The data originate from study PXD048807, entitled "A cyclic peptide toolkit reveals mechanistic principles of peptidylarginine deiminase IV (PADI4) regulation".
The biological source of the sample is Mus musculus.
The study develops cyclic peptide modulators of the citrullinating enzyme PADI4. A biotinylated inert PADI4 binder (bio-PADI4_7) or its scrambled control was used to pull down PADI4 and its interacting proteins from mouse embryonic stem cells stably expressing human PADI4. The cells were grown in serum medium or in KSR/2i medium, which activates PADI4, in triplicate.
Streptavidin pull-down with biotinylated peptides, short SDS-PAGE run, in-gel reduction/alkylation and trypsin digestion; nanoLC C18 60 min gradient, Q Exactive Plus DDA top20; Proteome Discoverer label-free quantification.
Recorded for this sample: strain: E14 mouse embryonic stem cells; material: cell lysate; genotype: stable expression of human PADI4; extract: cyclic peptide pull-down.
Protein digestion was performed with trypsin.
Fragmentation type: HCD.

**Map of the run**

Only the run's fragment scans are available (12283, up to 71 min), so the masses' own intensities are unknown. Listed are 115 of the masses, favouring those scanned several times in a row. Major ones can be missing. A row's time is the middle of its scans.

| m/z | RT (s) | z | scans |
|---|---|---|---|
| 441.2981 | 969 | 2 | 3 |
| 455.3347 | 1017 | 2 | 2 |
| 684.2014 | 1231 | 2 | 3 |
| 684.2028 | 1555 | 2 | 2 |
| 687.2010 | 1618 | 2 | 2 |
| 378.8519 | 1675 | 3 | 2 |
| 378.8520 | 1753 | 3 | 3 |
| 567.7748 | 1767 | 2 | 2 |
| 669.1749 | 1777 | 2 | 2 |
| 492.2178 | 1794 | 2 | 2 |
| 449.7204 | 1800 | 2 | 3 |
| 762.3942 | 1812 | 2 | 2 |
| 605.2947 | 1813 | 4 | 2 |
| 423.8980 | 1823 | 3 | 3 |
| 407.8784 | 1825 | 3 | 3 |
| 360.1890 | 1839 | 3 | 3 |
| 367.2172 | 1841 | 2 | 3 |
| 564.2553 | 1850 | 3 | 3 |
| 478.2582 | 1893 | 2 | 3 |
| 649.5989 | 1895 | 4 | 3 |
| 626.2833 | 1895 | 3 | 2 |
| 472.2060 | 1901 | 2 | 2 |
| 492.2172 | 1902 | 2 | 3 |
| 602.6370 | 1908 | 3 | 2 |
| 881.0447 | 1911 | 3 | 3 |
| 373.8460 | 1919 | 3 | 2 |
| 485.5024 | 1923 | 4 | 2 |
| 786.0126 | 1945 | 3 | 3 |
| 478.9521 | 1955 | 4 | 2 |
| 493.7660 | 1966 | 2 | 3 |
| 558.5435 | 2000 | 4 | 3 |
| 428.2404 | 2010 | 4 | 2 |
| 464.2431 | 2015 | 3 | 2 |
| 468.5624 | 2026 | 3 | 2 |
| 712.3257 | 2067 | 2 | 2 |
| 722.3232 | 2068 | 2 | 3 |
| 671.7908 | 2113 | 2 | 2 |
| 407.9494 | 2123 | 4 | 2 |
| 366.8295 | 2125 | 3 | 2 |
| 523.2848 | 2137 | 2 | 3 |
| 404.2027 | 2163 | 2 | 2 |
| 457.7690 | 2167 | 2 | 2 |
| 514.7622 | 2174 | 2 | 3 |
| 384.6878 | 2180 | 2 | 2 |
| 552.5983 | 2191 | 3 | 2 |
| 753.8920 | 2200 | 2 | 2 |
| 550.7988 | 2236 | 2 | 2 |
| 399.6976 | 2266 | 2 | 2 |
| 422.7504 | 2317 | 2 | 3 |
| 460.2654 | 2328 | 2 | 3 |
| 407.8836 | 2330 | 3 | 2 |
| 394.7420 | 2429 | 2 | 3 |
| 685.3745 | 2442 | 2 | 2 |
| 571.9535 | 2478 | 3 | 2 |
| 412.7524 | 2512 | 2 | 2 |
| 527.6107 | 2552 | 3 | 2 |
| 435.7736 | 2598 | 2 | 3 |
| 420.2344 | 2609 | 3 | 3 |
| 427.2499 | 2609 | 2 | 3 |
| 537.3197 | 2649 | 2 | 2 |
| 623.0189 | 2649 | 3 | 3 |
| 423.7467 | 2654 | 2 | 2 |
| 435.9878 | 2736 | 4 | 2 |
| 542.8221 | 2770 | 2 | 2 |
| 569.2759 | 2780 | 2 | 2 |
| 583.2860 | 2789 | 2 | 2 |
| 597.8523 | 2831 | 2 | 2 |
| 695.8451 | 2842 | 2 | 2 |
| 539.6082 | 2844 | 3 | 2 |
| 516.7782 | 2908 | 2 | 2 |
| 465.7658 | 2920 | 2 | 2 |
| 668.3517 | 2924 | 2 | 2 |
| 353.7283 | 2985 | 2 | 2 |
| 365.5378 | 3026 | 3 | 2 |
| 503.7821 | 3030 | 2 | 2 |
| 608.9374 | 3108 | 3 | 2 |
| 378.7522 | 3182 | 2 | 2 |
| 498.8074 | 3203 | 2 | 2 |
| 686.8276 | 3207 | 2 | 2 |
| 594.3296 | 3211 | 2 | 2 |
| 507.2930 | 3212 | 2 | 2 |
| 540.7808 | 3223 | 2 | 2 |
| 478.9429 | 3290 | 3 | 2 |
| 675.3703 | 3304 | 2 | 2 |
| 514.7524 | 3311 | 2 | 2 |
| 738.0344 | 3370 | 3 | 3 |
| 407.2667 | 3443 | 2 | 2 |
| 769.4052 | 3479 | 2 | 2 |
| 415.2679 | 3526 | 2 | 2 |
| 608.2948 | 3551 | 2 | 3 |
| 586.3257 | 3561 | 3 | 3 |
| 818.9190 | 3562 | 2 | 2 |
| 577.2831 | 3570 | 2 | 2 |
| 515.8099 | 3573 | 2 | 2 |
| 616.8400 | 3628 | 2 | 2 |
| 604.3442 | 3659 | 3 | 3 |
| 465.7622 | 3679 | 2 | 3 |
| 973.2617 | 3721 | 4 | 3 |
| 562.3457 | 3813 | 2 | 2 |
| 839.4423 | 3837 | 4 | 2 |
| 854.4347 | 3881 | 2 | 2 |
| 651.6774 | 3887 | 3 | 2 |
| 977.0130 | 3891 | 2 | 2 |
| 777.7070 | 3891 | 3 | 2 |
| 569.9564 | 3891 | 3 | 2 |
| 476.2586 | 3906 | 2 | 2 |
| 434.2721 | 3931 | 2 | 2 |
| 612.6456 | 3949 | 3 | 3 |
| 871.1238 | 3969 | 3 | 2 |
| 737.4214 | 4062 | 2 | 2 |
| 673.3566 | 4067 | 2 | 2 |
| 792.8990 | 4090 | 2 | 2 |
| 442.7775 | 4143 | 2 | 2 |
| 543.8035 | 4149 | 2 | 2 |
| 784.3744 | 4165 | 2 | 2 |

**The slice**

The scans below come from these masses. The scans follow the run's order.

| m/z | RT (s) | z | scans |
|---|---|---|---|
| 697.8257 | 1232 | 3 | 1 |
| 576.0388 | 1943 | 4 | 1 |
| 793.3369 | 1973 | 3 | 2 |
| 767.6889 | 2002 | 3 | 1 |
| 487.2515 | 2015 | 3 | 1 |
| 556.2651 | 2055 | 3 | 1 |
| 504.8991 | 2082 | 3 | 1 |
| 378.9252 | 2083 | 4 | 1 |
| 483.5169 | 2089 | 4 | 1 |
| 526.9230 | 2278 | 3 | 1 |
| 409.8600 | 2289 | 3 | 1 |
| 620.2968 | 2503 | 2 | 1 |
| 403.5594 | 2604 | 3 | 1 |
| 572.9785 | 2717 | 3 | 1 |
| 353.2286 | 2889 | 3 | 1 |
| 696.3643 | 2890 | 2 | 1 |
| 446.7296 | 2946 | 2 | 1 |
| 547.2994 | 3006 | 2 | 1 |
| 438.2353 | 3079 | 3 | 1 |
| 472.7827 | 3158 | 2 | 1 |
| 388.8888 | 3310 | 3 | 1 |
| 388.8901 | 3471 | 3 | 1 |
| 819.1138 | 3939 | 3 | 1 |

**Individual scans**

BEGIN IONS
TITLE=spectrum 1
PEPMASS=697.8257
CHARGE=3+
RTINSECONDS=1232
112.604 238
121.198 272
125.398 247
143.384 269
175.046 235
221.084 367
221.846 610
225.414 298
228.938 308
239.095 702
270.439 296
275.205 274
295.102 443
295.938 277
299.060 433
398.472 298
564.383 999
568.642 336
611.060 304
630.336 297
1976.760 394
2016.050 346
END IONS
Ranking: not identified

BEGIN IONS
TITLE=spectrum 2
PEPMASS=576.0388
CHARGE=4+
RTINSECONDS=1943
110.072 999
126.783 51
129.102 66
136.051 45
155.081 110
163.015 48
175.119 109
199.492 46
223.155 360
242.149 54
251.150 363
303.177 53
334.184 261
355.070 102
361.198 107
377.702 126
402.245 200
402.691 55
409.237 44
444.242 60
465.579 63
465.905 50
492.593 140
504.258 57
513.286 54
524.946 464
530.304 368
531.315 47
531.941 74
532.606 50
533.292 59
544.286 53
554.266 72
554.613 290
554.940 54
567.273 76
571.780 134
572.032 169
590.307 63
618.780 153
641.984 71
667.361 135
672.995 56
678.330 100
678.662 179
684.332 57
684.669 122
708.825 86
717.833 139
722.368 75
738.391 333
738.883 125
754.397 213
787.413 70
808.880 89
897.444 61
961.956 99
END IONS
Ranking:
* HLQEAEDRQEPTLSHQVQR | 99%
Ion assignments: 110.072 immonium H, 175.119 y1, 223.155 a2, 242.149 internal-LQ, 251.150 b2, 303.177 y2, 334.184 y5 2+, 361.198 b3-H2O, 377.702 y6 2+, 402.245 y3, 530.304 y4, 531.941 y13 3+, 533.292 y9 2+, 554.266 b9 2+, 571.780 precursor-NH3 4+, 572.032 precursor-NH3 4+ iso1, 618.780 b10 2+, 667.361 y5, 684.332 y17 3+, 684.669 y17 3+ iso1, 708.825 b12-H2O 2+, 717.833 b12 2+, 754.397 y6, 808.880 b14-H2O 2+, 897.444 y15 2+

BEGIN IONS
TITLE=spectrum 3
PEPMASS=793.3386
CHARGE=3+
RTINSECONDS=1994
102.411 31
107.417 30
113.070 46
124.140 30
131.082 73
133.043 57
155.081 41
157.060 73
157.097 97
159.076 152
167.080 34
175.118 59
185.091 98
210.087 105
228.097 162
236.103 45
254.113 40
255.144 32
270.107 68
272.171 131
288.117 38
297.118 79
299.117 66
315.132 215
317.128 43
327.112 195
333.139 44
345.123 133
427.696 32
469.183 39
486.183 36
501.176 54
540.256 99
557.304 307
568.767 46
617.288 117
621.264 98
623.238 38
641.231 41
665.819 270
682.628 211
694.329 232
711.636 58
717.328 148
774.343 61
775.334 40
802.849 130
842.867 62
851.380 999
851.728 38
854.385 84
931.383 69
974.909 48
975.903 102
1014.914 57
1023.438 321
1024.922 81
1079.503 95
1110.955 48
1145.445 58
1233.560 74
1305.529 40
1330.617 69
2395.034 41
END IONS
Ranking:
* ASSSPSC(cam)PGC(cam)GPPGPGAHC(cam)PSTPR | 99%
Ion assignments: 131.082 a2, 133.043 immonium C(cam), 155.081 internal-PG, 157.097 internal-SP-CO, 159.076 b2, 167.080 internal-SP-H2O, 175.118 y1, 185.091 internal-SP, 228.097 b3-H2O, 255.144 y2-NH3, 272.171 y2, 315.132 b4-H2O, 327.112 internal-PSC(cam)-H2O, 333.139 b4, 345.123 internal-PSC(cam), 427.696 y7 2+, 469.183 internal-PGC(cam)GP, 540.256 y10 2+, 557.304 y5, 568.767 y11 2+, 617.288 y12 2+, 665.819 y13 2+, 694.329 y14 2+, 711.636 y21 3+, 717.328 y6, 774.343 y15 2+, 802.849 y16 2+, 842.867 y17-NH3 2+, 851.380 y17 2+, 854.385 y7, 931.383 y18 2+, 974.909 y19 2+, 1014.914 y20-NH3 2+, 1023.438 y20 2+, 1079.503 y10, 1145.445 b12, 1233.560 y12, 1330.617 y13

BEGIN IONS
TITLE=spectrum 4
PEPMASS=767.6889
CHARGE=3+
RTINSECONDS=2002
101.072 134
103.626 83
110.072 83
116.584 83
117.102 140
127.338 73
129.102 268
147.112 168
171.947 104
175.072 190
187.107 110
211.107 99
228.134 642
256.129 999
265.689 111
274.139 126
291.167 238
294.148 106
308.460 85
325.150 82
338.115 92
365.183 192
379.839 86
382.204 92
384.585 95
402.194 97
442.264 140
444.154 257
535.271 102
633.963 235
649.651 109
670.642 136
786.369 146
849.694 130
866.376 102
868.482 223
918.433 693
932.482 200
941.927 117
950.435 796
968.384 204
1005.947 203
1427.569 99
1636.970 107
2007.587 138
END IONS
Ranking:
* SSVQPAC(cam)DSAAGTHPVGNTVAM(ox)K | 90%
Ion assignments: 101.072 immonium Q, 110.072 immonium H, 129.102 y1-H2O, 147.112 y1, 175.072 b2, 187.107 internal-SV, 228.134 internal-VQ, 256.129 b3-H2O, 274.139 b3, 294.148 y2, 365.183 y3, 402.194 b4, 444.154 internal-PAC(cam)D, 535.271 y10 2+, 786.369 y16 2+, 866.376 y17 2+, 868.482 y9-CH4SO, 918.433 y19-CH4SO 2+, 932.482 y9, 941.927 y19-NH3 2+, 950.435 y19 2+, 1005.947 y20-NH3 2+

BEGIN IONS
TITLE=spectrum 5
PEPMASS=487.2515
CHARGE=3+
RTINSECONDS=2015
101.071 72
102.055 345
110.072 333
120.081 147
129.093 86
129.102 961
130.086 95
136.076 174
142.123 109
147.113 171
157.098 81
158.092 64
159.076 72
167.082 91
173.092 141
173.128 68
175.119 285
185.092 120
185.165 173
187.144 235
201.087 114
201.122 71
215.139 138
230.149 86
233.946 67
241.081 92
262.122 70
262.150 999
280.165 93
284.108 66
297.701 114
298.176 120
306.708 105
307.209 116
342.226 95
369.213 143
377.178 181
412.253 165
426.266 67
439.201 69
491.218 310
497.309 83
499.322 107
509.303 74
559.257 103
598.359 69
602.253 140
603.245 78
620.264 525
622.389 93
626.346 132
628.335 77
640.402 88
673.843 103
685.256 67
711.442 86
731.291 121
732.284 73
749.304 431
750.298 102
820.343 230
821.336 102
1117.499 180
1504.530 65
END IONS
Ranking:
* LTKPSLAEENDSR | 99%
Ion assignments: 102.055 immonium E, 157.098 internal-PS-CO, 158.092 y1-NH3, 167.082 internal-PS-H2O, 173.092 internal-AE-CO, 173.128 internal-SL-CO, 175.119 y1, 185.092 internal-PS, 187.144 a2, 201.087 internal-AE, 201.122 internal-SL, 215.139 b2, 230.149 internal-TK, 262.150 y2, 280.165 internal-PSL-H2O, 298.176 internal-PSL, 369.213 internal-PSLA, 377.178 y3, 491.218 y4, 509.303 b5-H2O, 559.257 y10 2+, 602.253 y5-H2O, 603.245 y5-NH3, 620.264 y5, 622.389 b6-H2O, 640.402 b6, 673.843 y12 2+, 711.442 b7, 731.291 y6-H2O, 732.284 y6-NH3, 749.304 y6, 820.343 y7, 1117.499 y10

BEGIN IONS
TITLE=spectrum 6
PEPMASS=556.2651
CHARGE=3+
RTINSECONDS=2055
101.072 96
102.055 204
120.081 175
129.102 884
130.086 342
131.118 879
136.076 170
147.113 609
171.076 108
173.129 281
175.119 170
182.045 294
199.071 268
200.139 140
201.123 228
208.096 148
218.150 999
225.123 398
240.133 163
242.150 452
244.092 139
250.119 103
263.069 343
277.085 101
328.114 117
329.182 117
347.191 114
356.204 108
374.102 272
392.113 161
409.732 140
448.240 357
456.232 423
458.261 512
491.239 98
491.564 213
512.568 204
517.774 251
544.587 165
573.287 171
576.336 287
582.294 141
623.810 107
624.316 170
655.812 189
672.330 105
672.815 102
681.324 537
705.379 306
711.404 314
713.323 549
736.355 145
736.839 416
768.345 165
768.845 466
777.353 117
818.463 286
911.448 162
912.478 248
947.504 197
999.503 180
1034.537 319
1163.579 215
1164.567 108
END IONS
Ranking:
* IQDM(ox)ESELEKTEAK | 99%
Ion assignments: 101.072 immonium Q, 102.055 immonium E, 129.102 y1-H2O, 130.086 y1-NH3, 147.113 y1, 200.139 y2-H2O, 201.123 y2-NH3, 218.150 y2, 225.123 b2-NH3, 242.150 b2, 244.092 internal-QD, 263.069 internal-DM(ox), 277.085 internal-M(ox)E, 329.182 a3, 347.191 y3, 374.102 internal-DM(ox)E-H2O, 392.113 internal-DM(ox)E, 409.732 y7 2+, 448.240 y4, 517.774 y9 2+, 573.287 y10-H2O 2+, 576.336 y5, 582.294 y10 2+, 623.810 y11-CH4SO 2+, 655.812 y11 2+, 681.324 y12-CH4SO 2+, 705.379 y6, 713.323 y12 2+, 768.345 y13-H2O 2+, 768.845 y13-NH3 2+, 777.353 y13 2+, 818.463 y7, 947.504 y8, 1034.537 y9, 1163.579 y10

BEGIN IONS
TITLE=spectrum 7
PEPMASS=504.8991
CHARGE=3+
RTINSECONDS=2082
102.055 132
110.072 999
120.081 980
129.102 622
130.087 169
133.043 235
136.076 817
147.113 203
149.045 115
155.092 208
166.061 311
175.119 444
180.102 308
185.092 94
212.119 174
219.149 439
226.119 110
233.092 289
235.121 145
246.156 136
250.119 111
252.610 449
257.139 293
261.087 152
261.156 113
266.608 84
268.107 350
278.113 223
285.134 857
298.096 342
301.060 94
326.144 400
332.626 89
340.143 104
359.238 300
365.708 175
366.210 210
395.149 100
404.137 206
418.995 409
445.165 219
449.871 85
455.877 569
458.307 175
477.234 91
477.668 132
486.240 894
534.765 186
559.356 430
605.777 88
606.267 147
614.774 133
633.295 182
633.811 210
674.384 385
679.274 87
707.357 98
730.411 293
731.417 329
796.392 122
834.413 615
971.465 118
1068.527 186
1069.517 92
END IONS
Ranking:
* FHC(cam)PHC(cam)DTVIAR | 99%
Ion assignments: 110.072 immonium H, 120.081 immonium F, 133.043 immonium C(cam), 175.119 y1, 235.121 internal-PH, 246.156 y2, 257.139 a2, 285.134 b2, 298.096 internal-HC(cam), 340.143 b5 2+, 359.238 y3, 395.149 internal-HC(cam)P, 445.165 b3, 455.877 y11 3+, 458.307 y4, 477.234 y8-H2O 2+, 477.668 b7 2+, 486.240 y8 2+, 534.765 y9 2+, 559.356 y5, 605.777 y10-H2O 2+, 606.267 y10-NH3 2+, 614.774 y10 2+, 674.384 y6, 679.274 b5, 834.413 y7, 971.465 y8, 1068.527 y9

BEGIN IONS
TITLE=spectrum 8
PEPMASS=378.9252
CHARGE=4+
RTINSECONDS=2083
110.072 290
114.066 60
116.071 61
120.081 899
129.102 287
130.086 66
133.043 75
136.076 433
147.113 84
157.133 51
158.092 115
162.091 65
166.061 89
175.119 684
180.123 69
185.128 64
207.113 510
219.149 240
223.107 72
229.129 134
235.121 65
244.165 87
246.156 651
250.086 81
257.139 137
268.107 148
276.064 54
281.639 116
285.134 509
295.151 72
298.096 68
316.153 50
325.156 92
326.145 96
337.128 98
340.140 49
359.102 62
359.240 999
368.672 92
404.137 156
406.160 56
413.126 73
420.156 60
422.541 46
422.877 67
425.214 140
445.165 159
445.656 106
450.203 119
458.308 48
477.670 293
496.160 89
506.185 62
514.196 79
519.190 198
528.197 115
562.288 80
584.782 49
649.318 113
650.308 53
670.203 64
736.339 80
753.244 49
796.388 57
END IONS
The same neutral mass as scan 7, at another charge and at about the same time. The peaks in common include that scan's b2, b3, b5 2+, b7 2+, y1, y2, y3 and y4.
Ranking:
* FHC(cam)PHC(cam)DTVIAR | 99%
Ion assignments: 110.072 immonium H, 120.081 immonium F, 133.043 immonium C(cam), 157.133 internal-IA-CO, 158.092 y1-NH3, 175.119 y1, 180.123 y3 2+, 185.128 internal-IA, 229.129 y2-NH3, 235.121 internal-PH, 246.156 y2, 257.139 a2, 276.064 internal-C(cam)D, 285.134 b2, 298.096 internal-HC(cam), 316.153 internal-DTV, 340.140 b5 2+, 359.240 y3, 413.126 internal-HC(cam)D, 420.156 b6 2+, 445.165 b3, 458.308 y4, 477.670 b7 2+, 519.190 b8-H2O 2+, 528.197 b8 2+

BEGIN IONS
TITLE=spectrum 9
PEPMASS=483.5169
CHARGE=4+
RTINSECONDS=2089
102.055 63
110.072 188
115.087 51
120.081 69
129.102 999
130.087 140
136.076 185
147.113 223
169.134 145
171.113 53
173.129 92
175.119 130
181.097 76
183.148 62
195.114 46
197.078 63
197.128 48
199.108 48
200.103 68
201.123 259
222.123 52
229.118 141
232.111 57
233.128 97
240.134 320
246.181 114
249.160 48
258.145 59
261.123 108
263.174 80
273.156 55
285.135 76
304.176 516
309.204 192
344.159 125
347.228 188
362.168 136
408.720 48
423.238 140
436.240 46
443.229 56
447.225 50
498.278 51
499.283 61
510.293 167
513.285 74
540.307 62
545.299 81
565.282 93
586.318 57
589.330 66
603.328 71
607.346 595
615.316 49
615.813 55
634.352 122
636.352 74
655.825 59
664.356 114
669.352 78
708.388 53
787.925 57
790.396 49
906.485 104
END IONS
Ranking:
* VEKPVSQKEPTTPYTVK | 99%
Ion assignments: 102.055 immonium E, 129.102 y1-H2O, 130.087 y1-NH3, 136.076 immonium Y, 147.113 y1, 201.123 a2, 229.118 b2, 246.181 y2, 304.176 y5 2+, 347.228 y3, 510.293 y4, 513.285 b9 2+, 589.330 y5-H2O, 603.328 b11-H2O 2+, 607.346 y5, 669.352 internal-PVSQKE, 708.388 y6, 787.925 y14 2+, 906.485 y8

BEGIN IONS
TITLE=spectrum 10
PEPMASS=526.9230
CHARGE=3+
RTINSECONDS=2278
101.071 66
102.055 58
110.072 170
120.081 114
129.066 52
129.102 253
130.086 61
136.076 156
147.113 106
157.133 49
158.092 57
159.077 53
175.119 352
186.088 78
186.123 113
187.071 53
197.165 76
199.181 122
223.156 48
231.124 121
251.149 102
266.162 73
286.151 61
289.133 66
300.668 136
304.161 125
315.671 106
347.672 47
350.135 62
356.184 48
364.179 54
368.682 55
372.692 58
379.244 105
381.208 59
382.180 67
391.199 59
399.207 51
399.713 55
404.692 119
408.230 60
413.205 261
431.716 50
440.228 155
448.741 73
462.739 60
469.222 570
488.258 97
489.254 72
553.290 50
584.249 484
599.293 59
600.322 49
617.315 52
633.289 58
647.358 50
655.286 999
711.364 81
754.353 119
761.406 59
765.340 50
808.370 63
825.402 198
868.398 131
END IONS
Ranking:
* KHIM(ox)GQNVADYMR | 99%
Ion assignments: 101.071 immonium Q, 110.072 immonium H, 136.076 immonium Y, 158.092 y1-NH3, 159.077 internal-AD-CO, 175.119 y1, 186.088 internal-GQ, 187.071 internal-AD, 223.156 internal-HI-CO, 251.149 internal-HI, 266.162 b2, 289.133 y2-NH3, 347.672 b6-NH3 2+, 350.135 internal-ADY, 356.184 b6 2+, 379.244 b3, 404.692 b7-NH3 2+, 413.205 b7 2+, 462.739 b8 2+, 469.222 y3, 489.254 b9-H2O 2+, 584.249 y4, 647.358 b6-CH4SO, 655.286 y5, 711.364 b6, 754.353 y6, 761.406 b7-CH4SO, 808.370 b7-NH3, 825.402 b7, 868.398 y7

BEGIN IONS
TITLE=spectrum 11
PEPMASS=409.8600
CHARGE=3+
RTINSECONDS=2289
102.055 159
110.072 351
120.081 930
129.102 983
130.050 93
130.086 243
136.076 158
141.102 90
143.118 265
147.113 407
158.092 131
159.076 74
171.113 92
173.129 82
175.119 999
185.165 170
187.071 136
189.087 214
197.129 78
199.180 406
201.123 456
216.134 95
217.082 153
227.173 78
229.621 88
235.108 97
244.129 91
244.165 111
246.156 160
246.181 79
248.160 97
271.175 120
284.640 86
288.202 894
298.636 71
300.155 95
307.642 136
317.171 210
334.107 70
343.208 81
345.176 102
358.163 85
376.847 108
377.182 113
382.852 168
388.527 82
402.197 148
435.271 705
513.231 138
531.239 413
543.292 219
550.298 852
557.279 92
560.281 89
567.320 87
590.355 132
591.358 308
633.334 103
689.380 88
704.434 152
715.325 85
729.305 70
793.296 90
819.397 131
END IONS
Ranking:
* KSEGEM(ox)DFLR | 99%
Ion assignments: 102.055 immonium E, 120.081 immonium F, 158.092 y1-NH3, 159.076 internal-EG-CO, 175.119 y1, 187.071 internal-EG, 189.087 internal-SE-CO, 216.134 b2, 217.082 internal-SE, 271.175 y2-NH3, 288.202 y2, 334.107 internal-GEM(ox), 345.176 b3, 388.527 precursor-CH4SO 3+, 402.197 b4, 435.271 y3, 513.231 b5-H2O, 531.239 b5, 550.298 y4, 633.334 y5-CH4SO, 729.305 b7-CH4SO, 793.296 b7, 819.397 y7-CH4SO

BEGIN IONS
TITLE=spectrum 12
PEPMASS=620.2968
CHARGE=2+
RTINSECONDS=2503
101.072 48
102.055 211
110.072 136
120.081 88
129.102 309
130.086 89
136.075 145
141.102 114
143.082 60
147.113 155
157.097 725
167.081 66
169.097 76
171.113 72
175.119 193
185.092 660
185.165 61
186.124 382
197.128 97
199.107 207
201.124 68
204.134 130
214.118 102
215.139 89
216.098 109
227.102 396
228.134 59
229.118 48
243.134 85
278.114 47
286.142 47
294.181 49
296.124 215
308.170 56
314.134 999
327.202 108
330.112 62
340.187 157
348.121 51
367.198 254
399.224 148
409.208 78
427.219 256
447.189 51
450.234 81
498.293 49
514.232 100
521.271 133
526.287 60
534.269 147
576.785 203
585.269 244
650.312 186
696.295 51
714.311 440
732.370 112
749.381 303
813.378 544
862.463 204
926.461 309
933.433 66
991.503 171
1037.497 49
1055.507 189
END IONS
Ranking:
* SPELVEAM(ox)YGK | 99%
Ion assignments: 102.055 immonium E, 129.102 y1-H2O, 130.086 y1-NH3, 136.075 immonium Y, 147.113 y1, 157.097 a2, 167.081 b2-H2O, 185.092 b2, 186.124 y2-H2O, 199.107 internal-PE-CO, 201.124 internal-VE-CO, 204.134 y2, 215.139 internal-EL-CO, 227.102 internal-PE, 229.118 internal-VE, 243.134 internal-EL, 286.142 a3, 296.124 b3-H2O, 314.134 b3, 330.112 internal-EAM(ox)-H2O, 340.187 internal-PEL, 348.121 internal-EAM(ox), 367.198 y3, 399.224 a4, 409.208 b4-H2O, 427.219 b4, 447.189 internal-VEAM(ox), 450.234 y4-CH4SO, 498.293 a5, 514.232 y4, 521.271 y5-CH4SO, 526.287 b5, 576.785 y10 2+, 585.269 y5, 650.312 y6-CH4SO, 696.295 y6-H2O, 714.311 y6, 749.381 y7-CH4SO, 813.378 y7, 862.463 y8-CH4SO, 926.461 y8, 991.503 y9-CH4SO, 1037.497 y9-H2O, 1055.507 y9

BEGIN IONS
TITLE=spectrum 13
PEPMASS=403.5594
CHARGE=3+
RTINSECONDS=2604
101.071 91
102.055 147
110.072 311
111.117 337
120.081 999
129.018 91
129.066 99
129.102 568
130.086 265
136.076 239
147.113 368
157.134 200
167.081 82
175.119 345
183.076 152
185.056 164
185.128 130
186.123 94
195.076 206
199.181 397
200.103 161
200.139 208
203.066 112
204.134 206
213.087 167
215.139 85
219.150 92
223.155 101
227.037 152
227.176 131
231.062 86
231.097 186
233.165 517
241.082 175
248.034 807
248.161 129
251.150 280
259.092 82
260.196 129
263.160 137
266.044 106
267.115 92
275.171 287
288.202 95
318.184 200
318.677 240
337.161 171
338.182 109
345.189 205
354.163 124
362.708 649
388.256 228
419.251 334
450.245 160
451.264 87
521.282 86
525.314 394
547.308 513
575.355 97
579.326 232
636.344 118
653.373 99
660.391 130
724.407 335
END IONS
Ranking:
* EELLAQHLAGK | 99%
Ion assignments: 101.071 immonium Q, 102.055 a1, 110.072 immonium H, 129.102 y1-H2O, 130.086 y1-NH3, 147.113 y1, 186.123 y2-H2O, 204.134 y2, 231.097 a2, 241.082 b2-H2O, 259.092 b2, 263.160 y5 2+, 275.171 y3, 318.677 y6-NH3 2+, 337.161 internal-AQH, 354.163 b3-H2O, 362.708 y7 2+, 388.256 y4, 419.251 y8 2+, 450.245 internal-LAQH, 525.314 y5, 636.344 y6-NH3, 653.373 y6, 724.407 y7

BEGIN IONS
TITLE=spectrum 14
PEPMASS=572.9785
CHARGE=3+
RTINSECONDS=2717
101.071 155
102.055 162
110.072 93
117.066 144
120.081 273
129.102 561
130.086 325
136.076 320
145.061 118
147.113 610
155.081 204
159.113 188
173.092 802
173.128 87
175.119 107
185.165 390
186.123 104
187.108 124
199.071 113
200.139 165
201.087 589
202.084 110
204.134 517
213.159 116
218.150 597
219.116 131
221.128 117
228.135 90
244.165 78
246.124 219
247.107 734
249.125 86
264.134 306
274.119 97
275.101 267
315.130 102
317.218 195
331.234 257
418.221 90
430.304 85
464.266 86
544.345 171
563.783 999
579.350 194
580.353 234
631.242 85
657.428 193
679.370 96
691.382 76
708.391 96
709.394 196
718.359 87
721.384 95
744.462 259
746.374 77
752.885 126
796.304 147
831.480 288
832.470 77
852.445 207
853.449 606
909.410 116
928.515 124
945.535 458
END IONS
Ranking:
* VIM(ox)VQDAGKQEELLK | 60%
Ion assignments: 101.071 immonium Q, 102.055 immonium E, 129.102 y1-H2O, 130.086 y1-NH3, 147.113 y1, 185.165 a2, 213.159 b2, 464.266 y8-NH3 2+, 679.370 y12 2+, 752.885 y13 2+
Apparently also in the isolation window: QYGSETFLAK (2+), giving 218.150 y2, 331.234 y3, 579.350 y5, 708.391 y6, 852.445 y8

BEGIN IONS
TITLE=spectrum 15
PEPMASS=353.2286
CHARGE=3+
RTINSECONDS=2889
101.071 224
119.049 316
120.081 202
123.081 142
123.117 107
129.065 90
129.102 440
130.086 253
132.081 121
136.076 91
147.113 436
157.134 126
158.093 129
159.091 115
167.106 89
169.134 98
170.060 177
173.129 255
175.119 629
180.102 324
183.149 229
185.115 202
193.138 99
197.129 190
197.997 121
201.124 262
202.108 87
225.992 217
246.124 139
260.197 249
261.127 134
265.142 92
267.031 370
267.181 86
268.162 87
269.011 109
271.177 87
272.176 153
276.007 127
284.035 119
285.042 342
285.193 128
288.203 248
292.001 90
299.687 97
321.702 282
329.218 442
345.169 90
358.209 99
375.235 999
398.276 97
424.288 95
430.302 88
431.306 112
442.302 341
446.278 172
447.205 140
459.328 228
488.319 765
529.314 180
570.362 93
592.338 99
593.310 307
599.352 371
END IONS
Ranking:
* KTVLQLSLR | 99%
Ion assignments: 101.071 immonium Q, 158.093 y1-NH3, 175.119 y1, 271.177 y2-NH3, 288.203 y2, 299.687 y5-H2O 2+, 329.218 b3, 358.209 y3-NH3, 375.235 y3, 424.288 b4-H2O, 442.302 b4, 488.319 y4, 570.362 b5, 599.352 y5-NH3

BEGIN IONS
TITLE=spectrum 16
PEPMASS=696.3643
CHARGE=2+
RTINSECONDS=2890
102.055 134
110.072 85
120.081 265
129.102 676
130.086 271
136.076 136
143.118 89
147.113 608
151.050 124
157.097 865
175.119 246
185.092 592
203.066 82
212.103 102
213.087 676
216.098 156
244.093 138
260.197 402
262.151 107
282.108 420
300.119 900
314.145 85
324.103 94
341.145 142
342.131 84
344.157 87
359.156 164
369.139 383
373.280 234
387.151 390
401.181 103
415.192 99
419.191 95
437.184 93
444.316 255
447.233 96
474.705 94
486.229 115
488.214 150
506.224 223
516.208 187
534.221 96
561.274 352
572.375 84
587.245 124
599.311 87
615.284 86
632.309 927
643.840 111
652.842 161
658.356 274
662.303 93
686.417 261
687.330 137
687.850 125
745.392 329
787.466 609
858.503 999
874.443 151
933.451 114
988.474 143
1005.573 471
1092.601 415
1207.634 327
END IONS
Ranking:
* SPDSFATNQALIK | 99%
Ion assignments: 120.081 immonium F, 129.102 y1-H2O, 130.086 y1-NH3, 147.113 y1, 157.097 a2, 185.092 b2, 203.066 internal-DS, 213.087 internal-PD, 216.098 internal-TN, 260.197 y2, 282.108 b3-H2O, 300.119 b3, 314.145 internal-NQA, 344.157 internal-TNQ, 359.156 a4, 369.139 b4-H2O, 373.280 y3, 387.151 b4, 415.192 internal-ATNQ, 444.316 y4, 506.224 a5, 516.208 b5-H2O, 534.221 b5, 572.375 y5, 587.245 b6-H2O, 643.840 y12-H2O 2+, 652.842 y12 2+, 686.417 y6, 687.850 precursor-NH3 2+, 787.466 y7, 858.503 y8, 1005.573 y9, 1092.601 y10, 1207.634 y11

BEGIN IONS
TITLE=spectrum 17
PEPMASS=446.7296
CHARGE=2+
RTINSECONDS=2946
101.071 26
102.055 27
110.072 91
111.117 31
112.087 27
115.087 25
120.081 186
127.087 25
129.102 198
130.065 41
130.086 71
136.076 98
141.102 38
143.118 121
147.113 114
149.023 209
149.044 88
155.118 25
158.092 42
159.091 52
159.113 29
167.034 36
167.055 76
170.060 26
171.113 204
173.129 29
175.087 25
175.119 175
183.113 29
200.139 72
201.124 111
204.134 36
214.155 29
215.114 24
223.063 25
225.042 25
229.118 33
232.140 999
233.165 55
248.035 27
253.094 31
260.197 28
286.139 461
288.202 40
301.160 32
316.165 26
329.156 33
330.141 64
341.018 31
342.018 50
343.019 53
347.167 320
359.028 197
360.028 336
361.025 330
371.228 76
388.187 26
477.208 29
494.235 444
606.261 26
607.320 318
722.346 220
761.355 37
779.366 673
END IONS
Ranking:
* LGDM(ox)IATR | 55%
* LGNNFAEK | 20%
* LGDIM(ox)ATR | 10%
Ion assignments for the first candidate: 112.087 immonium R-NH3, 143.118 a2, 158.092 y1-NH3, 171.113 b2, 175.119 y1, 286.139 b3, 607.320 y5, 722.346 y6, 761.355 y7-H2O, 779.366 y7

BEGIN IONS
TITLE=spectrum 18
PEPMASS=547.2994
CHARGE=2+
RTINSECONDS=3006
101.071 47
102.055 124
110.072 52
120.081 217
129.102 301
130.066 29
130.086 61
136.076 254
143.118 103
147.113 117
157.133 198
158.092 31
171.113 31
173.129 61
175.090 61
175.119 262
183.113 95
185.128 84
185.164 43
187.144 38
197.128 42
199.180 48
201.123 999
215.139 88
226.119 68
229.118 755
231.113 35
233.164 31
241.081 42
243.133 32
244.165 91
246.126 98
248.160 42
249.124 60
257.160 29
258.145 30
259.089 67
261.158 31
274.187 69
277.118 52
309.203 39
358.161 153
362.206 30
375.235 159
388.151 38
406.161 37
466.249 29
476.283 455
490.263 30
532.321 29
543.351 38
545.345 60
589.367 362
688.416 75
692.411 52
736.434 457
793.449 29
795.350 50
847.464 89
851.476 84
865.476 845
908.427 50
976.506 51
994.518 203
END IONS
Ranking:
* VEEFLTTVR | 99%
Ion assignments: 102.055 immonium E, 120.081 immonium F, 158.092 y1-NH3, 175.119 y1, 187.144 internal-LT-CO, 197.128 internal-LT-H2O, 201.123 a2, 215.139 internal-LT, 229.118 b2, 233.164 internal-FL-CO, 249.124 internal-EF-CO, 257.160 y2-NH3, 261.158 internal-FL, 274.187 y2, 277.118 internal-EF, 358.161 b3, 362.206 internal-FLT, 375.235 y3, 388.151 internal-EEF-H2O, 406.161 internal-EEF, 476.283 y4, 589.367 y5, 736.434 y6, 847.464 y7-H2O, 865.476 y7, 976.506 y8-H2O, 994.518 y8

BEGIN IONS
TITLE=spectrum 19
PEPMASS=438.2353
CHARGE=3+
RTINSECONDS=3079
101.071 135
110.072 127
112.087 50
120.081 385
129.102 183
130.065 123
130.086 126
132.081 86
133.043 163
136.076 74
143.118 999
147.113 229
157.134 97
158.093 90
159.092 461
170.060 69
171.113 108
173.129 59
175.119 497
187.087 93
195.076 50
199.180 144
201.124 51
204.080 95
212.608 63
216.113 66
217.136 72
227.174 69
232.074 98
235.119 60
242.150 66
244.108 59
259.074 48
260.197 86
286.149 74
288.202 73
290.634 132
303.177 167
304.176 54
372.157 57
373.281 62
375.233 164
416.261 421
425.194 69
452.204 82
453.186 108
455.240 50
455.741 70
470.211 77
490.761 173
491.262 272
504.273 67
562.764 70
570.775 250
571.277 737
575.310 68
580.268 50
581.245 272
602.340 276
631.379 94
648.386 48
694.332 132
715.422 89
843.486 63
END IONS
Ranking:
* QGFHQLWLQR | 99%
Ion assignments: 101.071 a1, 110.072 immonium H, 112.087 immonium R-NH3, 120.081 immonium F, 158.093 a2, 159.092 immonium W, 175.119 y1, 286.149 y2-NH3, 290.634 b5-H2O 2+, 303.177 y2, 416.261 y3, 452.204 b4-H2O, 453.186 b4-NH3, 470.211 b4, 580.268 b5-H2O, 581.245 b5-NH3, 602.340 y4, 694.332 b6-NH3, 715.422 y5, 843.486 y6

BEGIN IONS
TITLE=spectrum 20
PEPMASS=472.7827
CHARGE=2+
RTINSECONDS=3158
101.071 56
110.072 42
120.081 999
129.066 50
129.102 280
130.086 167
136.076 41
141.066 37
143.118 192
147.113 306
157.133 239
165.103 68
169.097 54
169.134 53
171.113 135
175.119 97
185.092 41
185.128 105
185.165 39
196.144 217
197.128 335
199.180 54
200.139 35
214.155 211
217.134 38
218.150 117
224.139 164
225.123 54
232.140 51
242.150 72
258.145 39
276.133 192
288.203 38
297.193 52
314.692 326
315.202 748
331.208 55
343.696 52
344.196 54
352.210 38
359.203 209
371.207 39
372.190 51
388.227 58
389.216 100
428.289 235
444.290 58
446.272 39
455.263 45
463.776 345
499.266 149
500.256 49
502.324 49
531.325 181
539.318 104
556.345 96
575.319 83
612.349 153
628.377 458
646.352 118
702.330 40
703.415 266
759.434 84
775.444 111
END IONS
Ranking:
* QLFQLPAK | 99%
Ion assignments: 101.071 a1, 120.081 immonium F, 129.102 y1-H2O, 130.086 y1-NH3, 147.113 y1, 169.097 internal-PA, 200.139 y2-H2O, 214.155 a2, 218.150 y2, 224.139 b2-H2O, 225.123 b2-NH3, 242.150 b2, 276.133 internal-FQ, 297.193 y3-H2O, 315.202 y3, 343.696 y6-NH3 2+, 352.210 y6 2+, 371.207 b3-H2O, 372.190 b3-NH3, 389.216 b3, 428.289 y4, 463.776 precursor-H2O 2+, 499.266 b4-H2O, 539.318 y5-NH3, 556.345 y5, 612.349 b5-H2O, 703.415 y6

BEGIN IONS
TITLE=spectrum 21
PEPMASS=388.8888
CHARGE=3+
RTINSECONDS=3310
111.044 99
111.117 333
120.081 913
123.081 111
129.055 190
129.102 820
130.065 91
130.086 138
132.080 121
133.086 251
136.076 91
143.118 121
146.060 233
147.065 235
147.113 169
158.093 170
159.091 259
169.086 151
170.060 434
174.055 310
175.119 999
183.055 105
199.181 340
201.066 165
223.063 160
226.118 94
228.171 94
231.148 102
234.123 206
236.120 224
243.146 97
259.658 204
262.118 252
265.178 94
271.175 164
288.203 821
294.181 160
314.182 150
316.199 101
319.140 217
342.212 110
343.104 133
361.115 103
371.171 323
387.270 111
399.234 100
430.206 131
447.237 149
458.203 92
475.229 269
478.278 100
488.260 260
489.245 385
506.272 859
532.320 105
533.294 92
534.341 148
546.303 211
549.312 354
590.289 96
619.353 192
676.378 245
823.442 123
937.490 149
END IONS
Ranking:
* VKNFGIW(diox)LR | 90%
Ion assignments: 120.081 immonium F, 158.093 y1-NH3, 159.091 immonium W, 175.119 y1, 228.171 b2, 271.175 y2-NH3, 288.203 y2, 319.140 internal-NFG, 342.212 b3, 447.237 internal-KNFG, 488.260 y3-H2O, 489.245 y3-NH3, 506.272 y3, 533.294 y8 2+, 546.303 b5, 619.353 y4, 676.378 y5, 823.442 y6, 937.490 y7

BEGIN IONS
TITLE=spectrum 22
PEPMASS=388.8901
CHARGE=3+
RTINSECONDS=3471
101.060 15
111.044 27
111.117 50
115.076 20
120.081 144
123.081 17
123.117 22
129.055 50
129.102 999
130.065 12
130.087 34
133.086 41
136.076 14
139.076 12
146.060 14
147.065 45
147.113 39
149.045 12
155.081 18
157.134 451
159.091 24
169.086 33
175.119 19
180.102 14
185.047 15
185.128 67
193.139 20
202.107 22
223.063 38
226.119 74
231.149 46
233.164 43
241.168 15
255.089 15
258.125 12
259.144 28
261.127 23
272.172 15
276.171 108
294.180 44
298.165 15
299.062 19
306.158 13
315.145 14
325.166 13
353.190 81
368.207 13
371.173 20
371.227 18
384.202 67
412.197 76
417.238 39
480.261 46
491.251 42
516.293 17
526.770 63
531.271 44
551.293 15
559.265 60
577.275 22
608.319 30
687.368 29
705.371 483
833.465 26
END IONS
Ranking:
* ALFKPGAWFK | 99%
Ion assignments: 120.081 immonium F, 129.102 y1-H2O, 130.087 y1-NH3, 147.113 y1, 157.134 a2, 159.091 immonium W, 185.128 b2, 226.119 internal-PGA, 276.171 y2-H2O, 294.180 y2, 315.145 internal-GAW, 353.190 y6 2+, 412.197 internal-PGAW, 417.238 y7 2+, 480.261 y3, 551.293 y4, 559.265 internal-PGAWF, 608.319 y5, 705.371 y6, 833.465 y7

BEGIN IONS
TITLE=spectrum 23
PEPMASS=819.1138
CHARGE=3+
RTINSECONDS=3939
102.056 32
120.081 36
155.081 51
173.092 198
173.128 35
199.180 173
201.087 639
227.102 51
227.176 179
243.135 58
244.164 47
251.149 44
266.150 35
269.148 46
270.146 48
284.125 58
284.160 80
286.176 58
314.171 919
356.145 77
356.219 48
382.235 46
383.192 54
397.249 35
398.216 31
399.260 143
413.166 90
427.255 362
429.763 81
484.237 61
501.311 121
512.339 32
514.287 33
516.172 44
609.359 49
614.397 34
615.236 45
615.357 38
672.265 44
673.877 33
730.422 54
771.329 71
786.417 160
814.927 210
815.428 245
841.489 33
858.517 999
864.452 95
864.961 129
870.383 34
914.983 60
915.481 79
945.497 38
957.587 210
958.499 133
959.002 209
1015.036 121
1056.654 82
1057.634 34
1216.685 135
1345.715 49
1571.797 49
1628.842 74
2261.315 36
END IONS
Ranking:
* AELLISTVGPEEC(cam)VVPFLTRPK | 99%
Ion assignments: 102.056 immonium E, 120.081 immonium F, 155.081 internal-GP, 173.092 a2, 199.180 internal-LL-CO, 201.087 b2, 227.102 internal-PE, 227.176 internal-LL, 243.135 internal-EL, 244.164 y2, 284.125 internal-GPE, 286.176 a3, 314.171 b3, 356.145 internal-PEE, 356.219 internal-ELL, 383.192 internal-VGPE, 399.260 a4, 413.166 internal-GPEE, 427.255 b4, 429.763 y7 2+, 501.311 y4, 516.172 internal-PEEC(cam), 609.359 b6-H2O, 614.397 y5, 615.357 internal-PFLTR, 786.417 y13 2+, 814.927 y14 2+, 815.428 y14 2+ iso1, 841.489 y7-NH3, 858.517 y7, 864.452 y15 2+, 914.983 y16 2+, 915.481 y16 2+ iso1, 957.587 y8, 958.499 y17 2+, 959.002 y17 2+ iso1, 1015.036 y18 2+, 1056.654 y9, 1216.685 y10, 1345.715 y11, 1628.842 y14

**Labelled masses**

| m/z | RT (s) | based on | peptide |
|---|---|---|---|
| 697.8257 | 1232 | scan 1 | unlabelled |
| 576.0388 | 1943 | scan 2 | HLQEAEDRQEPTLSHQVQR |
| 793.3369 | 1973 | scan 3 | ASSSPSC(cam)PGC(cam)GPPGPGAHC(cam)PSTPR |
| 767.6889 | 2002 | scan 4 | SSVQPAC(cam)DSAAGTHPVGNTVAM(ox)K |
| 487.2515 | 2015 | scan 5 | LTKPSLAEENDSR |
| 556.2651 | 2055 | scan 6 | IQDM(ox)ESELEKTEAK |
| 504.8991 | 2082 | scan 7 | FHC(cam)PHC(cam)DTVIAR |
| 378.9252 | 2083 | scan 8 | FHC(cam)PHC(cam)DTVIAR |
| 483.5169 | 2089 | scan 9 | VEKPVSQKEPTTPYTVK |
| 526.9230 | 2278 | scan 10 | KHIM(ox)GQNVADYMR |
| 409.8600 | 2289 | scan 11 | KSEGEM(ox)DFLR |
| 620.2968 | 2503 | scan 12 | SPELVEAM(ox)YGK |
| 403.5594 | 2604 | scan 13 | EELLAQHLAGK |
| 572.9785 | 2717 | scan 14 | VIM(ox)VQDAGKQEELLK (uncertain) |
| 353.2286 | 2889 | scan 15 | KTVLQLSLR |
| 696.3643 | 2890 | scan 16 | SPDSFATNQALIK |
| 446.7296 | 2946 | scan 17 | LGDM(ox)IATR (uncertain) |
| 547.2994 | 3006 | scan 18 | VEEFLTTVR |
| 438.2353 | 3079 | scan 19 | QGFHQLWLQR |
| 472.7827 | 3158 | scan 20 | QLFQLPAK |
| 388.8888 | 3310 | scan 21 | VKNFGIW(diox)LR |
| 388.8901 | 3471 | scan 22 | ALFKPGAWFK |
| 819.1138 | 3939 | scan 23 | AELLISTVGPEEC(cam)VVPFLTRPK |